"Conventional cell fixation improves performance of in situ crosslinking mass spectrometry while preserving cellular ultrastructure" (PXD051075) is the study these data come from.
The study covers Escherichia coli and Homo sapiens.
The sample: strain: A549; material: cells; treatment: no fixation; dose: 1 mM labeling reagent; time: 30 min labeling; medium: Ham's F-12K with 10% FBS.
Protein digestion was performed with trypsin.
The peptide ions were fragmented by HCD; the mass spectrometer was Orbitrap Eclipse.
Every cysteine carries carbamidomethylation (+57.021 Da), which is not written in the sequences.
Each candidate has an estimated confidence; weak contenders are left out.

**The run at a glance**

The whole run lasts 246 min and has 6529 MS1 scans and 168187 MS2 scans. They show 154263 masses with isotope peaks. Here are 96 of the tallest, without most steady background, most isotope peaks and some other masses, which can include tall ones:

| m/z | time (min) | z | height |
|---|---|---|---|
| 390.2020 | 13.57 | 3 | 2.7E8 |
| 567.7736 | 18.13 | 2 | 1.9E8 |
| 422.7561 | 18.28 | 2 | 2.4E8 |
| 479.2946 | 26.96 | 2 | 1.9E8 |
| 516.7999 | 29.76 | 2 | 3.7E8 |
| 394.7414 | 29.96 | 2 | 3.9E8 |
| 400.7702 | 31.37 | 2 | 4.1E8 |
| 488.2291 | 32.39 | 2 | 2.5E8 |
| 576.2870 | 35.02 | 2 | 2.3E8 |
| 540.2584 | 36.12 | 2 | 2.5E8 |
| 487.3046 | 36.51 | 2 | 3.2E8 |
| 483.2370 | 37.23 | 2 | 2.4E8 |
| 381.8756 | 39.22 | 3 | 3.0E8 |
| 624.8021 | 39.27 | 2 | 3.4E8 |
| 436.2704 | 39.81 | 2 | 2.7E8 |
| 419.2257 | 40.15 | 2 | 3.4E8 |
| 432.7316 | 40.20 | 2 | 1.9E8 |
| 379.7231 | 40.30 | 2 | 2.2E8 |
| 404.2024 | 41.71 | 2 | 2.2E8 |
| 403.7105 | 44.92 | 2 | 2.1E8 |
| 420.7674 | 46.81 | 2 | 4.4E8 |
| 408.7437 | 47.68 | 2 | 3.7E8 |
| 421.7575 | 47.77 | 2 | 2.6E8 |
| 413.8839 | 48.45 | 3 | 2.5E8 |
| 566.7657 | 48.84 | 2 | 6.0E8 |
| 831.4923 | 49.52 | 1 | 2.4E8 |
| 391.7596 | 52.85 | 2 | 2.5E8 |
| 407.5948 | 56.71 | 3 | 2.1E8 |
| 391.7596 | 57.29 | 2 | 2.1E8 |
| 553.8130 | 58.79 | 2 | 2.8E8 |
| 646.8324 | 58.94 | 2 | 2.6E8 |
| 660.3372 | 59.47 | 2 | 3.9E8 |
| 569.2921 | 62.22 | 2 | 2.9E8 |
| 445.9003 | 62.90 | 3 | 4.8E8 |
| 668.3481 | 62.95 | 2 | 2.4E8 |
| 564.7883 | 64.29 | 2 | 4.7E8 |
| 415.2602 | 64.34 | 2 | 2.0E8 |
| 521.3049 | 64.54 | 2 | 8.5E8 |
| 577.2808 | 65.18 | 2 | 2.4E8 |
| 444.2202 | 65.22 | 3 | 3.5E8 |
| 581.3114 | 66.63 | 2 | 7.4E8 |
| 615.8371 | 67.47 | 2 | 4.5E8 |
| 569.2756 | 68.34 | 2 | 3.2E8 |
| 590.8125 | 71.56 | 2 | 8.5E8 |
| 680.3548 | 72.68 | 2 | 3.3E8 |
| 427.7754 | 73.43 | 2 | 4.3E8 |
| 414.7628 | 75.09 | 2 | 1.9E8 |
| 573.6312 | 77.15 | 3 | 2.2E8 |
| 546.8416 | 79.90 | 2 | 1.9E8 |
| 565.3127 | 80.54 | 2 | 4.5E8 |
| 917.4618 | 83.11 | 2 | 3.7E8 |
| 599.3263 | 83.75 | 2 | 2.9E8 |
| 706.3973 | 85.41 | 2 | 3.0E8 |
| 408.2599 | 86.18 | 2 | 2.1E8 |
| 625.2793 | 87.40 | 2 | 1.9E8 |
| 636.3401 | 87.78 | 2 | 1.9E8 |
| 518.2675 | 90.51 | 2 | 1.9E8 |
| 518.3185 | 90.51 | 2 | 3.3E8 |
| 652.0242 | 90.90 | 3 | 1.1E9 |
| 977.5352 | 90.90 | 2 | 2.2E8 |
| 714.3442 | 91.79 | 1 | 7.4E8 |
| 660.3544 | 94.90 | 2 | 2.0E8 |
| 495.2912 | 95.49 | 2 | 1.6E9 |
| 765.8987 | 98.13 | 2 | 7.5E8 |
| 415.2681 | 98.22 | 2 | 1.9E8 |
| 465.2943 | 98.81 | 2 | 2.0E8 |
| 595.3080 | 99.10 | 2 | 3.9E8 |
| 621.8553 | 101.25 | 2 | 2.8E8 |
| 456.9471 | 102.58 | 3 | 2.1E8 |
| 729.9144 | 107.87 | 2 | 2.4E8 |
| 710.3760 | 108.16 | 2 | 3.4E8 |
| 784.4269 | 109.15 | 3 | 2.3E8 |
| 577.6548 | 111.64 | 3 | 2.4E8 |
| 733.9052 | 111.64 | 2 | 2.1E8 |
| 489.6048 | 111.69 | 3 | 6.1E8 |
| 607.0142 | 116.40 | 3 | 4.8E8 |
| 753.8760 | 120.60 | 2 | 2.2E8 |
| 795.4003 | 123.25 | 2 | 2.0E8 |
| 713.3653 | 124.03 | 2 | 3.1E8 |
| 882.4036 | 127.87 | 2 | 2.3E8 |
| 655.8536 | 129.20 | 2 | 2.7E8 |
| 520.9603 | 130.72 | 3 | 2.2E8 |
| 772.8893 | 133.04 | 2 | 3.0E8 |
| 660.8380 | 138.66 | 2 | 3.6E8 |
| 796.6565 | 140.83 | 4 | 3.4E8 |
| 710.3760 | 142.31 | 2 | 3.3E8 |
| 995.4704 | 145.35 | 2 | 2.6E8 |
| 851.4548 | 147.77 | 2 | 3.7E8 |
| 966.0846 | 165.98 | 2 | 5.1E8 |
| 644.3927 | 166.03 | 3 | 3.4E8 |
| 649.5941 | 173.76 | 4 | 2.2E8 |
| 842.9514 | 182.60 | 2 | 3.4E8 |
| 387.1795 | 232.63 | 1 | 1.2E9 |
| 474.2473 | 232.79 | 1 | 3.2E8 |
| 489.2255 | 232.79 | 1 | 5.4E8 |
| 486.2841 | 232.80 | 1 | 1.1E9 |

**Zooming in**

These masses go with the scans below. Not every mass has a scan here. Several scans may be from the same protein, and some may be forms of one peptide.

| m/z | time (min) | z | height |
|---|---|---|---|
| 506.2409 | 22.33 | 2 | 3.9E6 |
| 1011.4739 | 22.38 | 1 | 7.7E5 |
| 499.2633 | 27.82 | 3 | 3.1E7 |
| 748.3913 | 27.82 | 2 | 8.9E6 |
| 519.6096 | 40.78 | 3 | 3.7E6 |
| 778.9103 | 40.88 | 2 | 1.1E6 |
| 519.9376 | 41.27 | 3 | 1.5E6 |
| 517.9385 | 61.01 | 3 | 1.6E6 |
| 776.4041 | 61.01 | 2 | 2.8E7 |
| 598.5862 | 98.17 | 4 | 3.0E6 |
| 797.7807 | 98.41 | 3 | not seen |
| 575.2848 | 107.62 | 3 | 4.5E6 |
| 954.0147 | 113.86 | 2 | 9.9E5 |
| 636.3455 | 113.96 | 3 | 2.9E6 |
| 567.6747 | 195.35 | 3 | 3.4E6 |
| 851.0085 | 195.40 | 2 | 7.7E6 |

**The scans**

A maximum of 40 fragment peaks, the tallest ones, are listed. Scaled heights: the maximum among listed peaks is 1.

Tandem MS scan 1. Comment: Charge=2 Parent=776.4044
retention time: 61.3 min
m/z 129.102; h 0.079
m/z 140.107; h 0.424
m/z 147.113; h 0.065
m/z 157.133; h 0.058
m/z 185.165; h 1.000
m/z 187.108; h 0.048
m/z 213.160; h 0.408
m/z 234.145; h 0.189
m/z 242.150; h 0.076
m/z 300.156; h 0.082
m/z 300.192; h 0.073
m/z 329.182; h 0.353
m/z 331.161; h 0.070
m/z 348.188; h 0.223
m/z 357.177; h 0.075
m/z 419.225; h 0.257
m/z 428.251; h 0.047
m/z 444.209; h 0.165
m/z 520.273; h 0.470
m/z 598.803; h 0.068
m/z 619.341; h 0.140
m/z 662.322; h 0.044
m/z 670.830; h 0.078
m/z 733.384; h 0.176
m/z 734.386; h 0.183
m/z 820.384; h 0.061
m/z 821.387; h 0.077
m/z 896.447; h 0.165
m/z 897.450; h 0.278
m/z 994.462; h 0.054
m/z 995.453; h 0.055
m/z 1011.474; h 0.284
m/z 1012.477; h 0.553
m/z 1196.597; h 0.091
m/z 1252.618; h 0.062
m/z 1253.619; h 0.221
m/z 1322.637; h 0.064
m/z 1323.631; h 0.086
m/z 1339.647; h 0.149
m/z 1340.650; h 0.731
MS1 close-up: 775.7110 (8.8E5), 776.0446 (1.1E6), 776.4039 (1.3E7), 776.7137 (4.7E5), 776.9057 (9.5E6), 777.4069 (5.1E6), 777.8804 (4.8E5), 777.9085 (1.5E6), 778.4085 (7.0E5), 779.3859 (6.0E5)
Best candidate: IVSGK(prop)DYNVTANSK (very likely, 90%)
Peak assignments:
m/z 129.102; h 0.079; ion y(1)-H2O
m/z 140.107; h 0.424; ion none
m/z 147.113; h 0.065; ion y(1)
m/z 157.133; h 0.058; ion none
m/z 185.165; h 1.000; ion a(2)
m/z 187.108; h 0.048; ion int VS
m/z 213.160; h 0.408; ion b(2)
m/z 234.145; h 0.189; ion y(2)
m/z 242.150; h 0.076; ion int GK(prop)
m/z 300.156; h 0.082; ion int K(prop)D
m/z 300.192; h 0.073; ion b(3)
m/z 329.182; h 0.353; ion int SGK(prop)
m/z 331.161; h 0.070; ion y(3)-NH3
m/z 348.188; h 0.223; ion y(3)
m/z 357.177; h 0.075; ion int GK(prop)D
m/z 419.225; h 0.257; ion y(4)
m/z 428.251; h 0.047; ion int VSGK(prop)
m/z 444.209; h 0.165; ion int SGK(prop)D
m/z 520.273; h 0.470; ion y(5)
m/z 598.803; h 0.068; ion none
m/z 619.341; h 0.140; ion y(6)
m/z 662.322; h 0.044; ion none
m/z 670.830; h 0.078; ion none
m/z 733.384; h 0.176; ion y(7)
m/z 734.386; h 0.183; ion none
m/z 820.384; h 0.061; ion none
m/z 821.387; h 0.077; ion none
m/z 896.447; h 0.165; ion y(8)
m/z 897.450; h 0.278; ion none
m/z 994.462; h 0.054; ion none
m/z 995.453; h 0.055; ion none
m/z 1011.474; h 0.284; ion y(9)
m/z 1012.477; h 0.553; ion none
m/z 1196.597; h 0.091; ion none
m/z 1252.618; h 0.062; ion y(11)
m/z 1253.619; h 0.221; ion none
m/z 1322.637; h 0.064; ion none
m/z 1323.631; h 0.086; ion none
m/z 1339.647; h 0.149; ion y(12)
m/z 1340.650; h 0.731; ion none

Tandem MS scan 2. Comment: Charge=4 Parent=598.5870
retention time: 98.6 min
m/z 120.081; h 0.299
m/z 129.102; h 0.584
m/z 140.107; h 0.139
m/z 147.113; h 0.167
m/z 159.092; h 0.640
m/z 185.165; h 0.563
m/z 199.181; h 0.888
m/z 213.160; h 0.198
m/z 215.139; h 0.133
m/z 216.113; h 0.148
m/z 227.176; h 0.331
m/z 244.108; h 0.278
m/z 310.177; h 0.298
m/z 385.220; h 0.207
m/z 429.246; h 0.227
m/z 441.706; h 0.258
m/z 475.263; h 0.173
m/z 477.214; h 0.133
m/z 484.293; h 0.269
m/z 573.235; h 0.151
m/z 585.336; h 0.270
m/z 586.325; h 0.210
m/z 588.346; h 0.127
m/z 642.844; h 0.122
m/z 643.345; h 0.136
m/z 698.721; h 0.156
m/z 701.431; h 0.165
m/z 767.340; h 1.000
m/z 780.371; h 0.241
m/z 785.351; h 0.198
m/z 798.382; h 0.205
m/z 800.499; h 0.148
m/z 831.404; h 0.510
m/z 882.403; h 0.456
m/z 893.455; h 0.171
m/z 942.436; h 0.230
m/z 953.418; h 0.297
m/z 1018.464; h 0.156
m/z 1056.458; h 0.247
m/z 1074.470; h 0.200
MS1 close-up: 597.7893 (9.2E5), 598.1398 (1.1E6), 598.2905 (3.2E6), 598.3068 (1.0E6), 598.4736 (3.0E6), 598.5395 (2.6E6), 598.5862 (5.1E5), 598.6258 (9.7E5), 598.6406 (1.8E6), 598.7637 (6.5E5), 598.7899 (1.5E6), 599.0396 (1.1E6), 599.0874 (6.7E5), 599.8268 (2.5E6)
Best candidate: IVSGKDYN(deam)VTANSKLVIITAGAR (long shot, 30%); alternatively IVSGKDYNVTAN(deam)SKLVIITAGAR (long shot, 25%)
These differ only in where the modification sits.
Peak assignments under the best match:
m/z 120.081; h 0.299; ion none
m/z 129.102; h 0.584; ion none
m/z 140.107; h 0.139; ion none
m/z 147.113; h 0.167; ion none
m/z 159.092; h 0.640; ion none
m/z 185.165; h 0.563; ion a(2)
m/z 199.181; h 0.888; ion none
m/z 213.160; h 0.198; ion b(2)
m/z 215.139; h 0.133; ion none
m/z 216.113; h 0.148; ion none
m/z 227.176; h 0.331; ion none
m/z 244.108; h 0.278; ion none
m/z 310.177; h 0.298; ion none
m/z 385.220; h 0.207; ion none
m/z 429.246; h 0.227; ion none
m/z 441.706; h 0.258; ion none
m/z 475.263; h 0.173; ion y(5)
m/z 477.214; h 0.133; ion none
m/z 484.293; h 0.269; ion none
m/z 573.235; h 0.151; ion none
m/z 585.336; h 0.270; ion none
m/z 586.325; h 0.210; ion none
m/z 588.346; h 0.127; ion y(6)
m/z 642.844; h 0.122; ion none
m/z 643.345; h 0.136; ion none
m/z 698.721; h 0.156; ion none
m/z 701.431; h 0.165; ion y(7)
m/z 767.340; h 1.000; ion none
m/z 780.371; h 0.241; ion none
m/z 785.351; h 0.198; ion none
m/z 798.382; h 0.205; ion none
m/z 800.499; h 0.148; ion y(8)
m/z 831.404; h 0.510; ion none
m/z 882.403; h 0.456; ion none
m/z 893.455; h 0.171; ion none
m/z 942.436; h 0.230; ion none
m/z 953.418; h 0.297; ion none
m/z 1018.464; h 0.156; ion none
m/z 1056.458; h 0.247; ion none
m/z 1074.470; h 0.200; ion none

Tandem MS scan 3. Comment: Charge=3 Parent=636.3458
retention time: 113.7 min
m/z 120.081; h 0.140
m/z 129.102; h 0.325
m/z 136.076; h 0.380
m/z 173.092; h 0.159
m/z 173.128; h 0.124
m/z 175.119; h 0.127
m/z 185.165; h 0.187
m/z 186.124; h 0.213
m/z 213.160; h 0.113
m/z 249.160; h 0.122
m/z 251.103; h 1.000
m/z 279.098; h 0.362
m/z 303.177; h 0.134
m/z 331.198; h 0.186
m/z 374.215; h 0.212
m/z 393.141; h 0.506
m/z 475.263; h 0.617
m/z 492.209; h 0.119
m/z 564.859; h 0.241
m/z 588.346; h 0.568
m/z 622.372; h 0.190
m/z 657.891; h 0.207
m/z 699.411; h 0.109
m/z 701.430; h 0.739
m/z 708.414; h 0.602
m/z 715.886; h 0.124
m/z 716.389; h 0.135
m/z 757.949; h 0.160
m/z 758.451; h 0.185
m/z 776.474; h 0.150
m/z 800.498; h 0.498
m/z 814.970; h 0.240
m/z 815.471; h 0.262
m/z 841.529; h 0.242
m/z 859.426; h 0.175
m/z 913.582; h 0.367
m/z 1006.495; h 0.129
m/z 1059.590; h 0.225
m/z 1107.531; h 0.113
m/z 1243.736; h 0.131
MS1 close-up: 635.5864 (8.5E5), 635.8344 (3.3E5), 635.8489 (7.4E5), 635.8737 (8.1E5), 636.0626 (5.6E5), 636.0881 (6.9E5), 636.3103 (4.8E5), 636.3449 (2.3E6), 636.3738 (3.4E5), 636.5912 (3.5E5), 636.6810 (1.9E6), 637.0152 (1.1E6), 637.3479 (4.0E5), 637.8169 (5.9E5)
Best candidate: DYNVTAN(deam)SKLVIITAGAR (near certain, 99%)
Peak assignments:
m/z 120.081; h 0.140; ion none
m/z 129.102; h 0.325; ion none
m/z 136.076; h 0.380; ion immonium Y
m/z 173.092; h 0.159; ion int TA
m/z 173.128; h 0.124; ion none
m/z 175.119; h 0.127; ion y(1)
m/z 185.165; h 0.187; ion int LV-CO
m/z 186.124; h 0.213; ion none
m/z 213.160; h 0.113; ion int LV
m/z 249.160; h 0.122; ion none
m/z 251.103; h 1.000; ion a(2)
m/z 279.098; h 0.362; ion b(2)
m/z 303.177; h 0.134; ion y(3)
m/z 331.198; h 0.186; ion none
m/z 374.215; h 0.212; ion y(4)
m/z 393.141; h 0.506; ion b(3)
m/z 475.263; h 0.617; ion y(5)
m/z 492.209; h 0.119; ion b(4)
m/z 564.859; h 0.241; ion y(11) 2+
m/z 588.346; h 0.568; ion y(6)
m/z 622.372; h 0.190; ion y(12) 2+
m/z 657.891; h 0.207; ion y(13) 2+
m/z 699.411; h 0.109; ion y(14)-H2O 2+
m/z 701.430; h 0.739; ion y(7)
m/z 708.414; h 0.602; ion y(14) 2+
m/z 715.886; h 0.124; ion none
m/z 716.389; h 0.135; ion none
m/z 757.949; h 0.160; ion y(15) 2+
m/z 758.451; h 0.185; ion y(15) 2+ M+1
m/z 776.474; h 0.150; ion none
m/z 800.498; h 0.498; ion y(8)
m/z 814.970; h 0.240; ion y(16) 2+
m/z 815.471; h 0.262; ion y(16) 2+ M+1
m/z 841.529; h 0.242; ion none
m/z 859.426; h 0.175; ion none
m/z 913.582; h 0.367; ion y(9)
m/z 1006.495; h 0.129; ion none
m/z 1059.590; h 0.225; ion none
m/z 1107.531; h 0.113; ion b(10)
m/z 1243.736; h 0.131; ion y(12)

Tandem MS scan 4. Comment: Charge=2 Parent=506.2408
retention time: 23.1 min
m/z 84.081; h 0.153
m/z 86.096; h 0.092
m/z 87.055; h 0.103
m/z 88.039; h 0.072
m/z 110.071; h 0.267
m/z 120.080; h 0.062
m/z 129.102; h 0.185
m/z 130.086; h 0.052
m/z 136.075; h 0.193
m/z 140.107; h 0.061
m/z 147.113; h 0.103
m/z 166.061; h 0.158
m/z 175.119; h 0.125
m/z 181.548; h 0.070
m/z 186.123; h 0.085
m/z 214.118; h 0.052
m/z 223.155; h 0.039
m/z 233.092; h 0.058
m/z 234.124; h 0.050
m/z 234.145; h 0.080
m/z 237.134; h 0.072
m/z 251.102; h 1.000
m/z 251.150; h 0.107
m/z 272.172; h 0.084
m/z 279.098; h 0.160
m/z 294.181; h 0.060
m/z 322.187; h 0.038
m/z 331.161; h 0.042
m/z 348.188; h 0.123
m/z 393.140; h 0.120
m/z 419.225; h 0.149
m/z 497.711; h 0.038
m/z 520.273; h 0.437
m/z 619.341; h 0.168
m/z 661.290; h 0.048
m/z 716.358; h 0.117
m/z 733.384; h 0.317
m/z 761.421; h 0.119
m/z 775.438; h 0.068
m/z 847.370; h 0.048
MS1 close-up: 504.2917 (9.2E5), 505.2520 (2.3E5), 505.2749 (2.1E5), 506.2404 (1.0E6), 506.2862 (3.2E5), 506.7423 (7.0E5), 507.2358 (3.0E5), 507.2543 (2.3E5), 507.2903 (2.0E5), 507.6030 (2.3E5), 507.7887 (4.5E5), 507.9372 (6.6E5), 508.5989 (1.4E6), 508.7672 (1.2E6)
Relative to scan 1, the neutral mass is about 540.33 Da lighter. The peaks in common include scan 1's y(1), y(2), y(3), y(4), y(5), y(6) and y(7).
Best candidate: DYNVTANSK (near certain, 99%)
Peak assignments:
m/z 84.081; h 0.153; ion immonium K-NH3
m/z 86.096; h 0.092; ion none
m/z 87.055; h 0.103; ion immonium N
m/z 88.039; h 0.072; ion a(1)
m/z 110.071; h 0.267; ion none
m/z 120.080; h 0.062; ion none
m/z 129.102; h 0.185; ion y(1)-H2O
m/z 130.086; h 0.052; ion y(1)-NH3
m/z 136.075; h 0.193; ion immonium Y
m/z 140.107; h 0.061; ion none
m/z 147.113; h 0.103; ion y(1)
m/z 166.061; h 0.158; ion none
m/z 175.119; h 0.125; ion none
m/z 181.548; h 0.070; ion none
m/z 186.123; h 0.085; ion int NV-CO
m/z 214.118; h 0.052; ion int NV
m/z 223.155; h 0.039; ion none
m/z 233.092; h 0.058; ion none
m/z 234.124; h 0.050; ion none
m/z 234.145; h 0.080; ion y(2)
m/z 237.134; h 0.072; ion none
m/z 251.102; h 1.000; ion a(2)
m/z 251.150; h 0.107; ion none
m/z 272.172; h 0.084; ion none
m/z 279.098; h 0.160; ion b(2)
m/z 294.181; h 0.060; ion none
m/z 322.187; h 0.038; ion none
m/z 331.161; h 0.042; ion y(3)-NH3
m/z 348.188; h 0.123; ion y(3)
m/z 393.140; h 0.120; ion b(3)
m/z 419.225; h 0.149; ion y(4)
m/z 497.711; h 0.038; ion none
m/z 520.273; h 0.437; ion y(5)
m/z 619.341; h 0.168; ion y(6)
m/z 661.290; h 0.048; ion none
m/z 716.358; h 0.117; ion y(7)-NH3
m/z 733.384; h 0.317; ion y(7)
m/z 761.421; h 0.119; ion none
m/z 775.438; h 0.068; ion none
m/z 847.370; h 0.048; ion none

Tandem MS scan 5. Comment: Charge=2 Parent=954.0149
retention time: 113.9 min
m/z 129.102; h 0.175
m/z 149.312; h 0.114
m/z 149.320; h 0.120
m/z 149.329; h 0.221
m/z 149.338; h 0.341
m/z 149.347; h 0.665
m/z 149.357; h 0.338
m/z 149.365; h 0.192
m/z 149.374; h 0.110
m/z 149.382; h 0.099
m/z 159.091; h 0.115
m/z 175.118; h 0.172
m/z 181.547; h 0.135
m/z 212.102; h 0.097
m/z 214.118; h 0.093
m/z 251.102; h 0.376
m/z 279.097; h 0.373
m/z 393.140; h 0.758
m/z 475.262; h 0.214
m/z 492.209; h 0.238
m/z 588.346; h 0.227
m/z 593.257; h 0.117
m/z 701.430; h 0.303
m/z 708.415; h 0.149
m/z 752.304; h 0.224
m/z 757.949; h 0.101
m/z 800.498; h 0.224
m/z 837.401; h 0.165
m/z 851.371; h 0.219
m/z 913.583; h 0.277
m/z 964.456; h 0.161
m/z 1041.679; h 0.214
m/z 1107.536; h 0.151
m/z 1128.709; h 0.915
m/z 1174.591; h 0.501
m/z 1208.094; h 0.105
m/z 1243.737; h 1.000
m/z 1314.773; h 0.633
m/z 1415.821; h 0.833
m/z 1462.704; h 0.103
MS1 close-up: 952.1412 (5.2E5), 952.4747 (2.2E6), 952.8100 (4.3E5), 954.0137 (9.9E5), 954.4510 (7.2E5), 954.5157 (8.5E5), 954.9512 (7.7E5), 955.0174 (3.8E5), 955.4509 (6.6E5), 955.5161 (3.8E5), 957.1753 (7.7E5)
Same neutral mass as scan 3, in a different charge state and at about the same time. Shared peaks include that scan's y(5), y(6), y(7), y(8), y(9), y(12), y(14) 2+ and y(15) 2+.
Best candidate: DYNVTAN(deam)SKLVIITAGAR (near certain, 99%)
Peak assignments:
m/z 129.102; h 0.175; ion none
m/z 149.312; h 0.114; ion none
m/z 149.320; h 0.120; ion none
m/z 149.329; h 0.221; ion none
m/z 149.338; h 0.341; ion none
m/z 149.347; h 0.665; ion none
m/z 149.357; h 0.338; ion none
m/z 149.365; h 0.192; ion none
m/z 149.374; h 0.110; ion none
m/z 149.382; h 0.099; ion none
m/z 159.091; h 0.115; ion none
m/z 175.118; h 0.172; ion y(1)
m/z 181.547; h 0.135; ion none
m/z 212.102; h 0.097; ion none
m/z 214.118; h 0.093; ion int NV
m/z 251.102; h 0.376; ion a(2)
m/z 279.097; h 0.373; ion b(2)
m/z 393.140; h 0.758; ion b(3)
m/z 475.262; h 0.214; ion y(5)
m/z 492.209; h 0.238; ion b(4)
m/z 588.346; h 0.227; ion y(6)
m/z 593.257; h 0.117; ion b(5)
m/z 701.430; h 0.303; ion y(7)
m/z 708.415; h 0.149; ion y(14) 2+
m/z 752.304; h 0.224; ion none
m/z 757.949; h 0.101; ion y(15) 2+
m/z 800.498; h 0.224; ion y(8)
m/z 837.401; h 0.165; ion none
m/z 851.371; h 0.219; ion none
m/z 913.583; h 0.277; ion y(9)
m/z 964.456; h 0.161; ion none
m/z 1041.679; h 0.214; ion y(10)
m/z 1107.536; h 0.151; ion b(10)
m/z 1128.709; h 0.915; ion y(11)
m/z 1174.591; h 0.501; ion none
m/z 1208.094; h 0.105; ion none
m/z 1243.737; h 1.000; ion y(12)
m/z 1314.773; h 0.633; ion y(13)
m/z 1415.821; h 0.833; ion y(14)
m/z 1462.704; h 0.103; ion none

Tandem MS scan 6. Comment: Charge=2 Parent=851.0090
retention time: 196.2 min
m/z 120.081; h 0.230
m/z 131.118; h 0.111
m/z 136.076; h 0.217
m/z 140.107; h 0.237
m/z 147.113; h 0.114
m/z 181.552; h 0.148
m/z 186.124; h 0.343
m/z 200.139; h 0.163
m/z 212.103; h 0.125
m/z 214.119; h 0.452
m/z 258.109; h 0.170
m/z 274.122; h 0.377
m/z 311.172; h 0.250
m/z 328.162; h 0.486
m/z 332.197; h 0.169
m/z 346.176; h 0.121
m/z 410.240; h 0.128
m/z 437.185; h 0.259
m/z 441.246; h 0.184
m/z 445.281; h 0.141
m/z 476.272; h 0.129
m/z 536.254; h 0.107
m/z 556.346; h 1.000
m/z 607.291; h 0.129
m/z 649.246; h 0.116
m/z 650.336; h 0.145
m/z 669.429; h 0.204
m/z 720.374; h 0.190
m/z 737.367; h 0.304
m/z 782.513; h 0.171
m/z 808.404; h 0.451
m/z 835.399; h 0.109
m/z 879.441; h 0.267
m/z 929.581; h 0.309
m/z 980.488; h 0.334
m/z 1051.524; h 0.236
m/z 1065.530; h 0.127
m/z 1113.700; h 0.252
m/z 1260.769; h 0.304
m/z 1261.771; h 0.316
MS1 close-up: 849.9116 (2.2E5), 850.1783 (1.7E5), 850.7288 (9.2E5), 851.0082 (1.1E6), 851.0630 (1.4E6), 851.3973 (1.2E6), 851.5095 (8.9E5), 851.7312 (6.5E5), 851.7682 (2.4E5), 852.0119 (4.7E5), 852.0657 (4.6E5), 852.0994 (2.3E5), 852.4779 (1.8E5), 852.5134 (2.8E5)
Best candidate: NVNIFK(prop)FIIPNVVK (very likely, 90%)
Peak assignments:
m/z 120.081; h 0.230; ion immonium F
m/z 131.118; h 0.111; ion none
m/z 136.076; h 0.217; ion none
m/z 140.107; h 0.237; ion none
m/z 147.113; h 0.114; ion y(1)
m/z 181.552; h 0.148; ion none
m/z 186.124; h 0.343; ion a(2)
m/z 200.139; h 0.163; ion none
m/z 212.103; h 0.125; ion int PN
m/z 214.119; h 0.452; ion b(2)
m/z 258.109; h 0.170; ion none
m/z 274.122; h 0.377; ion none
m/z 311.172; h 0.250; ion int PNV
m/z 328.162; h 0.486; ion b(3)
m/z 332.197; h 0.169; ion int FK(prop)
m/z 346.176; h 0.121; ion none
m/z 410.240; h 0.128; ion int PNVV
m/z 437.185; h 0.259; ion none
m/z 441.246; h 0.184; ion b(4)
m/z 445.281; h 0.141; ion int IFK(prop)
m/z 476.272; h 0.129; ion none
m/z 536.254; h 0.107; ion none
m/z 556.346; h 1.000; ion y(5)
m/z 607.291; h 0.129; ion none
m/z 649.246; h 0.116; ion none
m/z 650.336; h 0.145; ion none
m/z 669.429; h 0.204; ion y(6)
m/z 720.374; h 0.190; ion none
m/z 737.367; h 0.304; ion none
m/z 782.513; h 0.171; ion y(7)
m/z 808.404; h 0.451; ion none
m/z 835.399; h 0.109; ion none
m/z 879.441; h 0.267; ion none
m/z 929.581; h 0.309; ion y(8)
m/z 980.488; h 0.334; ion none
m/z 1051.524; h 0.236; ion none
m/z 1065.530; h 0.127; ion none
m/z 1113.700; h 0.252; ion y(9)
m/z 1260.769; h 0.304; ion y(10)
m/z 1261.771; h 0.316; ion y(10) M+1

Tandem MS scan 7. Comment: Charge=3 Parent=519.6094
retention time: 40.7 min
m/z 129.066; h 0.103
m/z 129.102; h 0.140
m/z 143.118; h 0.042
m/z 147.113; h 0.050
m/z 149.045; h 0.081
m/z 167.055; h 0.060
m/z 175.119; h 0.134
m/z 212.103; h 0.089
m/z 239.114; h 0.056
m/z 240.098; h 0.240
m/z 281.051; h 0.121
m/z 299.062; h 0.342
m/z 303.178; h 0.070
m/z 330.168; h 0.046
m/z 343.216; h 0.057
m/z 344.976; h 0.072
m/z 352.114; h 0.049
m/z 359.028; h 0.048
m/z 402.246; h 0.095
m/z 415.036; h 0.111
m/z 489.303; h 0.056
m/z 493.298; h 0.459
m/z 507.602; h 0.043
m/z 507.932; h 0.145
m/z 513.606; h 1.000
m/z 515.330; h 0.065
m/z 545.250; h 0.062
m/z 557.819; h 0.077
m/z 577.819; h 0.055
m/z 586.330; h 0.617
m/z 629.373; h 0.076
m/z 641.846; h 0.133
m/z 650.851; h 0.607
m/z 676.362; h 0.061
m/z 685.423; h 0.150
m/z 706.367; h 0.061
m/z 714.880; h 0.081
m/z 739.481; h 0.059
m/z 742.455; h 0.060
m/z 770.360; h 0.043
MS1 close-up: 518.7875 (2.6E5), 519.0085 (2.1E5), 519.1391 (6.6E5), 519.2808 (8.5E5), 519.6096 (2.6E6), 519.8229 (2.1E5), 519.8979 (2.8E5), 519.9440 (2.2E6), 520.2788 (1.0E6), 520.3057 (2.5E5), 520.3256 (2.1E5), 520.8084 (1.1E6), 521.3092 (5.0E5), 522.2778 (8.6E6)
Best candidate: QQEGESRLNLVQR (near certain, 99%)
Peak assignments:
m/z 129.066; h 0.103; ion none
m/z 129.102; h 0.140; ion none
m/z 143.118; h 0.042; ion none
m/z 147.113; h 0.050; ion none
m/z 149.045; h 0.081; ion none
m/z 167.055; h 0.060; ion none
m/z 175.119; h 0.134; ion y(1)
m/z 212.103; h 0.089; ion none
m/z 239.114; h 0.056; ion b(2)-H2O
m/z 240.098; h 0.240; ion b(2)-NH3
m/z 281.051; h 0.121; ion none
m/z 299.062; h 0.342; ion none
m/z 303.178; h 0.070; ion y(2)
m/z 330.168; h 0.046; ion none
m/z 343.216; h 0.057; ion none
m/z 344.976; h 0.072; ion none
m/z 352.114; h 0.049; ion none
m/z 359.028; h 0.048; ion none
m/z 402.246; h 0.095; ion y(3)
m/z 415.036; h 0.111; ion none
m/z 489.303; h 0.056; ion none
m/z 493.298; h 0.459; ion y(8) 2+
m/z 507.602; h 0.043; ion none
m/z 507.932; h 0.145; ion none
m/z 513.606; h 1.000; ion parent-H2O 3+
m/z 515.330; h 0.065; ion y(4)
m/z 545.250; h 0.062; ion none
m/z 557.819; h 0.077; ion y(9) 2+
m/z 577.819; h 0.055; ion y(10)-NH3 2+
m/z 586.330; h 0.617; ion y(10) 2+
m/z 629.373; h 0.076; ion y(5)
m/z 641.846; h 0.133; ion y(11)-H2O 2+
m/z 650.851; h 0.607; ion y(11) 2+
m/z 676.362; h 0.061; ion none
m/z 685.423; h 0.150; ion none
m/z 706.367; h 0.061; ion y(12)-NH3 2+
m/z 714.880; h 0.081; ion y(12) 2+
m/z 739.481; h 0.059; ion none
m/z 742.455; h 0.060; ion y(6)
m/z 770.360; h 0.043; ion none

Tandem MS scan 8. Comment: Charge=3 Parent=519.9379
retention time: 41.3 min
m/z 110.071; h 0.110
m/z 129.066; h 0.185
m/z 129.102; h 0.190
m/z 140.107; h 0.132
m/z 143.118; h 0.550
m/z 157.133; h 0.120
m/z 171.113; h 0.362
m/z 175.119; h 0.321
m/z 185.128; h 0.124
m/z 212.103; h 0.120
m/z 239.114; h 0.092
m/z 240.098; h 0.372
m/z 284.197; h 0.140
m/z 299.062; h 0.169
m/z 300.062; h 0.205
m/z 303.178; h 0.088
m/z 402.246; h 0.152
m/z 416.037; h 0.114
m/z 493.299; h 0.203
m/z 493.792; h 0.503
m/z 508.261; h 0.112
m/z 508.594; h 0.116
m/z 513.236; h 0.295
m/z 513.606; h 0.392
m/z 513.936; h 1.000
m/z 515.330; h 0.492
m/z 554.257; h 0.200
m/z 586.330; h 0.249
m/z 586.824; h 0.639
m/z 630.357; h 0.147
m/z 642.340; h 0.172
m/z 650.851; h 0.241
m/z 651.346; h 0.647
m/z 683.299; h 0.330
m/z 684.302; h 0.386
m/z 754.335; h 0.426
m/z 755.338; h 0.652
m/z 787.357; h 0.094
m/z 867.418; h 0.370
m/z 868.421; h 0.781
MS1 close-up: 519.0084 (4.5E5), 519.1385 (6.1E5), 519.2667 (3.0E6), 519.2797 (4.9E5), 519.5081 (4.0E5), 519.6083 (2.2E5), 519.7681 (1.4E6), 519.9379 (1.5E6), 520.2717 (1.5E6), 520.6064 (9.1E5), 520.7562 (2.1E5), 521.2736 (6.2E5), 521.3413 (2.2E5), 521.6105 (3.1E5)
Compared with scan 7, this peptide measures about 0.99 Da heavier. Shared peaks include that scan's y(1), y(2), y(3) and y(4). Shifted by that mass, divided by the ion's charge: that scan's y(5) to 630.357, y(8) 2+ to 493.792, y(10) 2+ to 586.824, y(11) 2+ to 651.346.
Best candidate: QQEGESRLN(deam)LVQR (near certain, 99%)
Peak assignments:
m/z 110.071; h 0.110; ion none
m/z 129.066; h 0.185; ion none
m/z 129.102; h 0.190; ion none
m/z 140.107; h 0.132; ion none
m/z 143.118; h 0.550; ion none
m/z 157.133; h 0.120; ion none
m/z 171.113; h 0.362; ion none
m/z 175.119; h 0.321; ion y(1)
m/z 185.128; h 0.124; ion none
m/z 212.103; h 0.120; ion none
m/z 239.114; h 0.092; ion b(2)-H2O
m/z 240.098; h 0.372; ion b(2)-NH3
m/z 284.197; h 0.140; ion none
m/z 299.062; h 0.169; ion none
m/z 300.062; h 0.205; ion none
m/z 303.178; h 0.088; ion y(2)
m/z 402.246; h 0.152; ion y(3)
m/z 416.037; h 0.114; ion none
m/z 493.299; h 0.203; ion none
m/z 493.792; h 0.503; ion y(8) 2+
m/z 508.261; h 0.112; ion none
m/z 508.594; h 0.116; ion none
m/z 513.236; h 0.295; ion b(9)-H2O 2+
m/z 513.606; h 0.392; ion none
m/z 513.936; h 1.000; ion parent-H2O 3+
m/z 515.330; h 0.492; ion y(4)
m/z 554.257; h 0.200; ion none
m/z 586.330; h 0.249; ion none
m/z 586.824; h 0.639; ion y(10) 2+
m/z 630.357; h 0.147; ion y(5)
m/z 642.340; h 0.172; ion y(11)-H2O 2+
m/z 650.851; h 0.241; ion none
m/z 651.346; h 0.647; ion y(11) 2+
m/z 683.299; h 0.330; ion none
m/z 684.302; h 0.386; ion none
m/z 754.335; h 0.426; ion none
m/z 755.338; h 0.652; ion none
m/z 787.357; h 0.094; ion none
m/z 867.418; h 0.370; ion none
m/z 868.421; h 0.781; ion none

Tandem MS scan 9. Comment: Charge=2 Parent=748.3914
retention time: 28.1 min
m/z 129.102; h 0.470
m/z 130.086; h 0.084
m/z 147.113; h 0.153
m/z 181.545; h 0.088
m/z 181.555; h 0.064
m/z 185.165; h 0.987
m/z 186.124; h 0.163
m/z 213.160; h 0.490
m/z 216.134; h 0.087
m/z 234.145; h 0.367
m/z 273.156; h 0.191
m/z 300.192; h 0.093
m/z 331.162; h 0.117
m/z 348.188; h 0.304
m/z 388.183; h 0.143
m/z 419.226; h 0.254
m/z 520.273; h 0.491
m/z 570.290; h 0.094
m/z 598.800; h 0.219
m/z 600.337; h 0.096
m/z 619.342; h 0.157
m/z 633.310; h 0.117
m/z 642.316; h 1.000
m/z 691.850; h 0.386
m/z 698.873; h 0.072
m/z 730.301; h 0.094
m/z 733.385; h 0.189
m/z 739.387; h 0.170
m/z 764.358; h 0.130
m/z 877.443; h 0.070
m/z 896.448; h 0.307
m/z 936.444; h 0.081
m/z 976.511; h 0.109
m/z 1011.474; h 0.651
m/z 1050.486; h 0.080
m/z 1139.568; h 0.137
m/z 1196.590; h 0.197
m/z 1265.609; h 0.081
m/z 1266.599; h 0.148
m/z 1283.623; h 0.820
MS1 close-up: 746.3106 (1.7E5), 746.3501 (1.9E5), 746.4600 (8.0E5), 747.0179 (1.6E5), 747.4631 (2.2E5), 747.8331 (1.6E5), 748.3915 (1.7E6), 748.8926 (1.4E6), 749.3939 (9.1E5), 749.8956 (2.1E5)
Relative to scan 1, this peptide measures about 56.03 Da lighter. Shared peaks include scan 1's y(2), y(3), y(4), y(5), y(6), y(7), y(8) and y(9). Moved by the same mass: scan 1's y(11) to 1196.590, y(12) to 1283.623.
Best candidate: IVSGKDYNVTANSK (near certain, 99%)
Peak assignments:
m/z 129.102; h 0.470; ion y(1)-H2O
m/z 130.086; h 0.084; ion y(1)-NH3
m/z 147.113; h 0.153; ion y(1)
m/z 181.545; h 0.088; ion none
m/z 181.555; h 0.064; ion none
m/z 185.165; h 0.987; ion a(2)
m/z 186.124; h 0.163; ion int GK
m/z 213.160; h 0.490; ion b(2)
m/z 216.134; h 0.087; ion y(2)-H2O
m/z 234.145; h 0.367; ion y(2)
m/z 273.156; h 0.191; ion int SGK
m/z 300.192; h 0.093; ion b(3)
m/z 331.162; h 0.117; ion y(3)-NH3
m/z 348.188; h 0.304; ion y(3)
m/z 388.183; h 0.143; ion int SGKD
m/z 419.226; h 0.254; ion y(4)
m/z 520.273; h 0.491; ion y(5)
m/z 570.290; h 0.094; ion y(10) 2+
m/z 598.800; h 0.219; ion y(11) 2+
m/z 600.337; h 0.096; ion b(6)
m/z 619.342; h 0.157; ion y(6)
m/z 633.310; h 0.117; ion y(12)-H2O 2+
m/z 642.316; h 1.000; ion y(12) 2+
m/z 691.850; h 0.386; ion y(13) 2+
m/z 698.873; h 0.072; ion none
m/z 730.301; h 0.094; ion none
m/z 733.385; h 0.189; ion y(7)
m/z 739.387; h 0.170; ion parent-H2O 2+
m/z 764.358; h 0.130; ion none
m/z 877.443; h 0.070; ion b(8)
m/z 896.448; h 0.307; ion y(8)
m/z 936.444; h 0.081; ion none
m/z 976.511; h 0.109; ion b(9)
m/z 1011.474; h 0.651; ion y(9)
m/z 1050.486; h 0.080; ion none
m/z 1139.568; h 0.137; ion y(10)
m/z 1196.590; h 0.197; ion y(11)
m/z 1265.609; h 0.081; ion y(12)-H2O
m/z 1266.599; h 0.148; ion y(12)-NH3
m/z 1283.623; h 0.820; ion y(12)

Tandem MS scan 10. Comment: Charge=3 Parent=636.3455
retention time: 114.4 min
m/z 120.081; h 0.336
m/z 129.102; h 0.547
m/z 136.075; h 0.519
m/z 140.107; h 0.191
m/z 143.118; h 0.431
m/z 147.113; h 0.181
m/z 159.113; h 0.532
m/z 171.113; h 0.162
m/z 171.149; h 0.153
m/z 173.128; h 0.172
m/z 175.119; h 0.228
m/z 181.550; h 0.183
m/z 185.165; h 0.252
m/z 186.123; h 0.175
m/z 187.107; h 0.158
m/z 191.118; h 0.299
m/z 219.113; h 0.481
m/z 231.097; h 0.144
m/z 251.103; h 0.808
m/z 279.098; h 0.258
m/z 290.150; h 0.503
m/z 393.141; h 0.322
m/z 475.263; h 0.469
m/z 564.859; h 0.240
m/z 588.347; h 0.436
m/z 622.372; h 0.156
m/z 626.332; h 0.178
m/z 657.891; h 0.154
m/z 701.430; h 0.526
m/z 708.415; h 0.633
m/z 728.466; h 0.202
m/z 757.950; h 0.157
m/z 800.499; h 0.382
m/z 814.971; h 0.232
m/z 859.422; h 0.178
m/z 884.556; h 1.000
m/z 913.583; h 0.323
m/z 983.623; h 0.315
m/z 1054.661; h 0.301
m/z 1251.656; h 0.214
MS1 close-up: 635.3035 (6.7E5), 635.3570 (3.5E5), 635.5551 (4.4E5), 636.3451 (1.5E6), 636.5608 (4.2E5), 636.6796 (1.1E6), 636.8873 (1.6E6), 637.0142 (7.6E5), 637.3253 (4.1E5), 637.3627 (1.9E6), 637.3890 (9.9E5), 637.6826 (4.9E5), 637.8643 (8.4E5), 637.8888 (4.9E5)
Same neutral mass as scan 5, in a different charge state and at about the same time. Shared peaks include that scan's y(1), y(5), y(6), y(7), y(8), y(9), y(14) 2+ and y(15) 2+.
Best candidate: DYNVTAN(deam)SKLVIITAGAR (near certain, 99%)
Peak assignments:
m/z 120.081; h 0.336; ion none
m/z 129.102; h 0.547; ion none
m/z 136.075; h 0.519; ion immonium Y
m/z 140.107; h 0.191; ion none
m/z 143.118; h 0.431; ion none
m/z 147.113; h 0.181; ion none
m/z 159.113; h 0.532; ion none
m/z 171.113; h 0.162; ion none
m/z 171.149; h 0.153; ion none
m/z 173.128; h 0.172; ion none
m/z 175.119; h 0.228; ion y(1)
m/z 181.550; h 0.183; ion none
m/z 185.165; h 0.252; ion none
m/z 186.123; h 0.175; ion none
m/z 187.107; h 0.158; ion none
m/z 191.118; h 0.299; ion none
m/z 219.113; h 0.481; ion none
m/z 231.097; h 0.144; ion none
m/z 251.103; h 0.808; ion a(2)
m/z 279.098; h 0.258; ion b(2)
m/z 290.150; h 0.503; ion none
m/z 393.141; h 0.322; ion b(3)
m/z 475.263; h 0.469; ion y(5)
m/z 564.859; h 0.240; ion y(11) 2+
m/z 588.347; h 0.436; ion y(6)
m/z 622.372; h 0.156; ion y(12) 2+
m/z 626.332; h 0.178; ion none
m/z 657.891; h 0.154; ion y(13) 2+
m/z 701.430; h 0.526; ion y(7)
m/z 708.415; h 0.633; ion y(14) 2+
m/z 728.466; h 0.202; ion none
m/z 757.950; h 0.157; ion y(15) 2+
m/z 800.499; h 0.382; ion y(8)
m/z 814.971; h 0.232; ion y(16) 2+
m/z 859.422; h 0.178; ion none
m/z 884.556; h 1.000; ion none
m/z 913.583; h 0.323; ion y(9)
m/z 983.623; h 0.315; ion none
m/z 1054.661; h 0.301; ion none
m/z 1251.656; h 0.214; ion none

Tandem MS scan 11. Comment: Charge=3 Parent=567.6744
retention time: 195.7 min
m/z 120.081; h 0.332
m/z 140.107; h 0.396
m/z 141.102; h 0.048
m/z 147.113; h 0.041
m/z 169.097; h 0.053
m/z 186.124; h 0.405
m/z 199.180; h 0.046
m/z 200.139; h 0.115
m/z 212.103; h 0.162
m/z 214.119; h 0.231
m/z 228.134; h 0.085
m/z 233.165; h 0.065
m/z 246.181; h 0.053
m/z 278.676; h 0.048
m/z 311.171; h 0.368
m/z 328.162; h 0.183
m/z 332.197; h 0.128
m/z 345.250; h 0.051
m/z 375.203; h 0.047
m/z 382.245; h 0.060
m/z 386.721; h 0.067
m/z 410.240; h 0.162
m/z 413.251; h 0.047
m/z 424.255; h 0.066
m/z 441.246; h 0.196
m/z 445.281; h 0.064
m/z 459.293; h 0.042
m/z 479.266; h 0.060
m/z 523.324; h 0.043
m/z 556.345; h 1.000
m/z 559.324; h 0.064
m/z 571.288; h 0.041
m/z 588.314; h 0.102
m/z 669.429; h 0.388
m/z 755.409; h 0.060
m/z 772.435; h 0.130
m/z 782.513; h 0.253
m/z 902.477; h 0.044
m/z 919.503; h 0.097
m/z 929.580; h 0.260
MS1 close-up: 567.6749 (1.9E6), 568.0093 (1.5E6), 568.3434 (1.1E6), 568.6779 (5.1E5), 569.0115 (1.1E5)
The same neutral mass as scan 6, in a different charge state. Shared peaks include scan 6's b(2), b(3), b(4), y(1), y(5), y(6), y(7) and y(8).
Best candidate: NVNIFK(prop)FIIPNVVK (very likely, 90%)
Peak assignments:
m/z 120.081; h 0.332; ion immonium F
m/z 140.107; h 0.396; ion none
m/z 141.102; h 0.048; ion none
m/z 147.113; h 0.041; ion y(1)
m/z 169.097; h 0.053; ion none
m/z 186.124; h 0.405; ion a(2)
m/z 199.180; h 0.046; ion none
m/z 200.139; h 0.115; ion int NI-CO
m/z 212.103; h 0.162; ion int PN
m/z 214.119; h 0.231; ion b(2)
m/z 228.134; h 0.085; ion int NI
m/z 233.165; h 0.065; ion none
m/z 246.181; h 0.053; ion y(2)
m/z 278.676; h 0.048; ion y(5) 2+
m/z 311.171; h 0.368; ion int PNV
m/z 328.162; h 0.183; ion b(3)
m/z 332.197; h 0.128; ion int FK(prop)
m/z 345.250; h 0.051; ion y(3)
m/z 375.203; h 0.047; ion int NIF
m/z 382.245; h 0.060; ion none
m/z 386.721; h 0.067; ion b(6) 2+
m/z 410.240; h 0.162; ion int PNVV
m/z 413.251; h 0.047; ion a(4)
m/z 424.255; h 0.066; ion int IPNV
m/z 441.246; h 0.196; ion b(4)
m/z 445.281; h 0.064; ion int IFK(prop)
m/z 459.293; h 0.042; ion y(4)
m/z 479.266; h 0.060; ion int FK(prop)F
m/z 523.324; h 0.043; ion none
m/z 556.345; h 1.000; ion y(5)
m/z 559.324; h 0.064; ion int NIFK(prop)
m/z 571.288; h 0.041; ion b(5)-NH3
m/z 588.314; h 0.102; ion b(5)
m/z 669.429; h 0.388; ion y(6)
m/z 755.409; h 0.060; ion b(6)-NH3
m/z 772.435; h 0.130; ion b(6)
m/z 782.513; h 0.253; ion y(7)
m/z 902.477; h 0.044; ion b(7)-NH3
m/z 919.503; h 0.097; ion b(7)
m/z 929.580; h 0.260; ion y(8)

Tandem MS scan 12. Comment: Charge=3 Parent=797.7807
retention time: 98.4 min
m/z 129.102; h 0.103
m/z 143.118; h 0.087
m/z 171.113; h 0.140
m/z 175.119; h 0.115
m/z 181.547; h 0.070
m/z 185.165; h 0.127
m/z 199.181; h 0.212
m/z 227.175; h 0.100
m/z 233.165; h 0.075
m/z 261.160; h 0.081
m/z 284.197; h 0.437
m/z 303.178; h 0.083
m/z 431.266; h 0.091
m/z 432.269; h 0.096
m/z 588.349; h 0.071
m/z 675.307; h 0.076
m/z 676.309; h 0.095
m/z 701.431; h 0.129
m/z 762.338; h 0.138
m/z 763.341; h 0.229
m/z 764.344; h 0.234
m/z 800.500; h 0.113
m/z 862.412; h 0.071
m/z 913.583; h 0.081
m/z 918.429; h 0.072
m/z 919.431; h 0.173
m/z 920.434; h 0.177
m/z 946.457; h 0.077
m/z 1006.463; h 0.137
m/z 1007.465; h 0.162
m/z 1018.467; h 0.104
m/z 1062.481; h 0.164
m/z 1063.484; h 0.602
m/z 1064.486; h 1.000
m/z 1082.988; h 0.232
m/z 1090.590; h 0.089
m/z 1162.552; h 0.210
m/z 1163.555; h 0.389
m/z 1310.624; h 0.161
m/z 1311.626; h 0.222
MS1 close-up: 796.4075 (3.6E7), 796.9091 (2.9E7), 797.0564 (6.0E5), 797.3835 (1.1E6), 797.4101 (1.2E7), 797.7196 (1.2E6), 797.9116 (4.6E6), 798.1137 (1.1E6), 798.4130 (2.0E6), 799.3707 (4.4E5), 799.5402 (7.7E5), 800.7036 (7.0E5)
Best candidate: IVSGKDYN(deam)VTANSKLVIITAGAR (toss-up, 40%); alternatively IVSGKDYNVTAN(deam)SKLVIITAGAR (long shot, 35%)
These differ only in where the modification sits.
Peak assignments under the best match:
m/z 129.102; h 0.103; ion none
m/z 143.118; h 0.087; ion none
m/z 171.113; h 0.140; ion none
m/z 175.119; h 0.115; ion y(1)
m/z 181.547; h 0.070; ion none
m/z 185.165; h 0.127; ion a(2)
m/z 199.181; h 0.212; ion none
m/z 227.175; h 0.100; ion none
m/z 233.165; h 0.075; ion none
m/z 261.160; h 0.081; ion none
m/z 284.197; h 0.437; ion none
m/z 303.178; h 0.083; ion y(3)
m/z 431.266; h 0.091; ion none
m/z 432.269; h 0.096; ion none
m/z 588.349; h 0.071; ion y(6)
m/z 675.307; h 0.076; ion none
m/z 676.309; h 0.095; ion none
m/z 701.431; h 0.129; ion y(7)
m/z 762.338; h 0.138; ion none
m/z 763.341; h 0.229; ion none
m/z 764.344; h 0.234; ion none
m/z 800.500; h 0.113; ion y(8)
m/z 862.412; h 0.071; ion none
m/z 913.583; h 0.081; ion y(9)
m/z 918.429; h 0.072; ion none
m/z 919.431; h 0.173; ion none
m/z 920.434; h 0.177; ion none
m/z 946.457; h 0.077; ion none
m/z 1006.463; h 0.137; ion none
m/z 1007.465; h 0.162; ion none
m/z 1018.467; h 0.104; ion none
m/z 1062.481; h 0.164; ion none
m/z 1063.484; h 0.602; ion none
m/z 1064.486; h 1.000; ion none
m/z 1082.988; h 0.232; ion none
m/z 1090.590; h 0.089; ion none
m/z 1162.552; h 0.210; ion none
m/z 1163.555; h 0.389; ion none
m/z 1310.624; h 0.161; ion none
m/z 1311.626; h 0.222; ion none

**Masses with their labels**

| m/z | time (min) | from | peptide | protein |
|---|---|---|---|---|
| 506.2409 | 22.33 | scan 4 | DYNVTANSK | LDHA |
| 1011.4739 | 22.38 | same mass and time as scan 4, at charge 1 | DYNVTANSK | LDHA |
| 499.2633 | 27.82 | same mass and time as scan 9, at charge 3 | IVSGKDYNVTANSK | LDHA |
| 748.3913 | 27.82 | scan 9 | IVSGKDYNVTANSK | LDHA |
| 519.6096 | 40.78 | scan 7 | QQEGESRLNLVQR | LDHA (or a close relative) |
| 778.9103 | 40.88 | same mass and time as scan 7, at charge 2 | QQEGESRLNLVQR | LDHA (or a close relative) |
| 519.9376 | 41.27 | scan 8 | QQEGESRLN(deam)LVQR | LDHA (or a close relative) |
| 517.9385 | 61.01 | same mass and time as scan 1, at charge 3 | IVSGK(prop)DYNVTANSK | LDHA |
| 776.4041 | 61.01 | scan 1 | IVSGK(prop)DYNVTANSK | LDHA |
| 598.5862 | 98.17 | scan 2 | IVSGKDYN(deam)VTANSKLVIITAGAR (only a guess) | LDHA, if the peptide is right |
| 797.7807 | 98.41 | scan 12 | IVSGKDYN(deam)VTANSKLVIITAGAR (only a guess) | LDHA, if the peptide is right |
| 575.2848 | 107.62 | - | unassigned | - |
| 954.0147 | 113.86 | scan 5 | DYNVTAN(deam)SKLVIITAGAR | LDHA |
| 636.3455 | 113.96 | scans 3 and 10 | DYNVTAN(deam)SKLVIITAGAR | LDHA |
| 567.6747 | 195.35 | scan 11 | NVNIFK(prop)FIIPNVVK | LDHA |
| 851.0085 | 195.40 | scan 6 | NVNIFK(prop)FIIPNVVK | LDHA |

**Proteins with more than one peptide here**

- Scans 1, 3, 4, 5, 6, 7, 8, 9, 10 and 11: 5 peptides of L-lactate dehydrogenase A chain (LDHA, P00338). These scans cover residues 77-126 of its 332 residues. 1 of the peptides could also come from a close relative. Scans 2 and 12 may belong here too.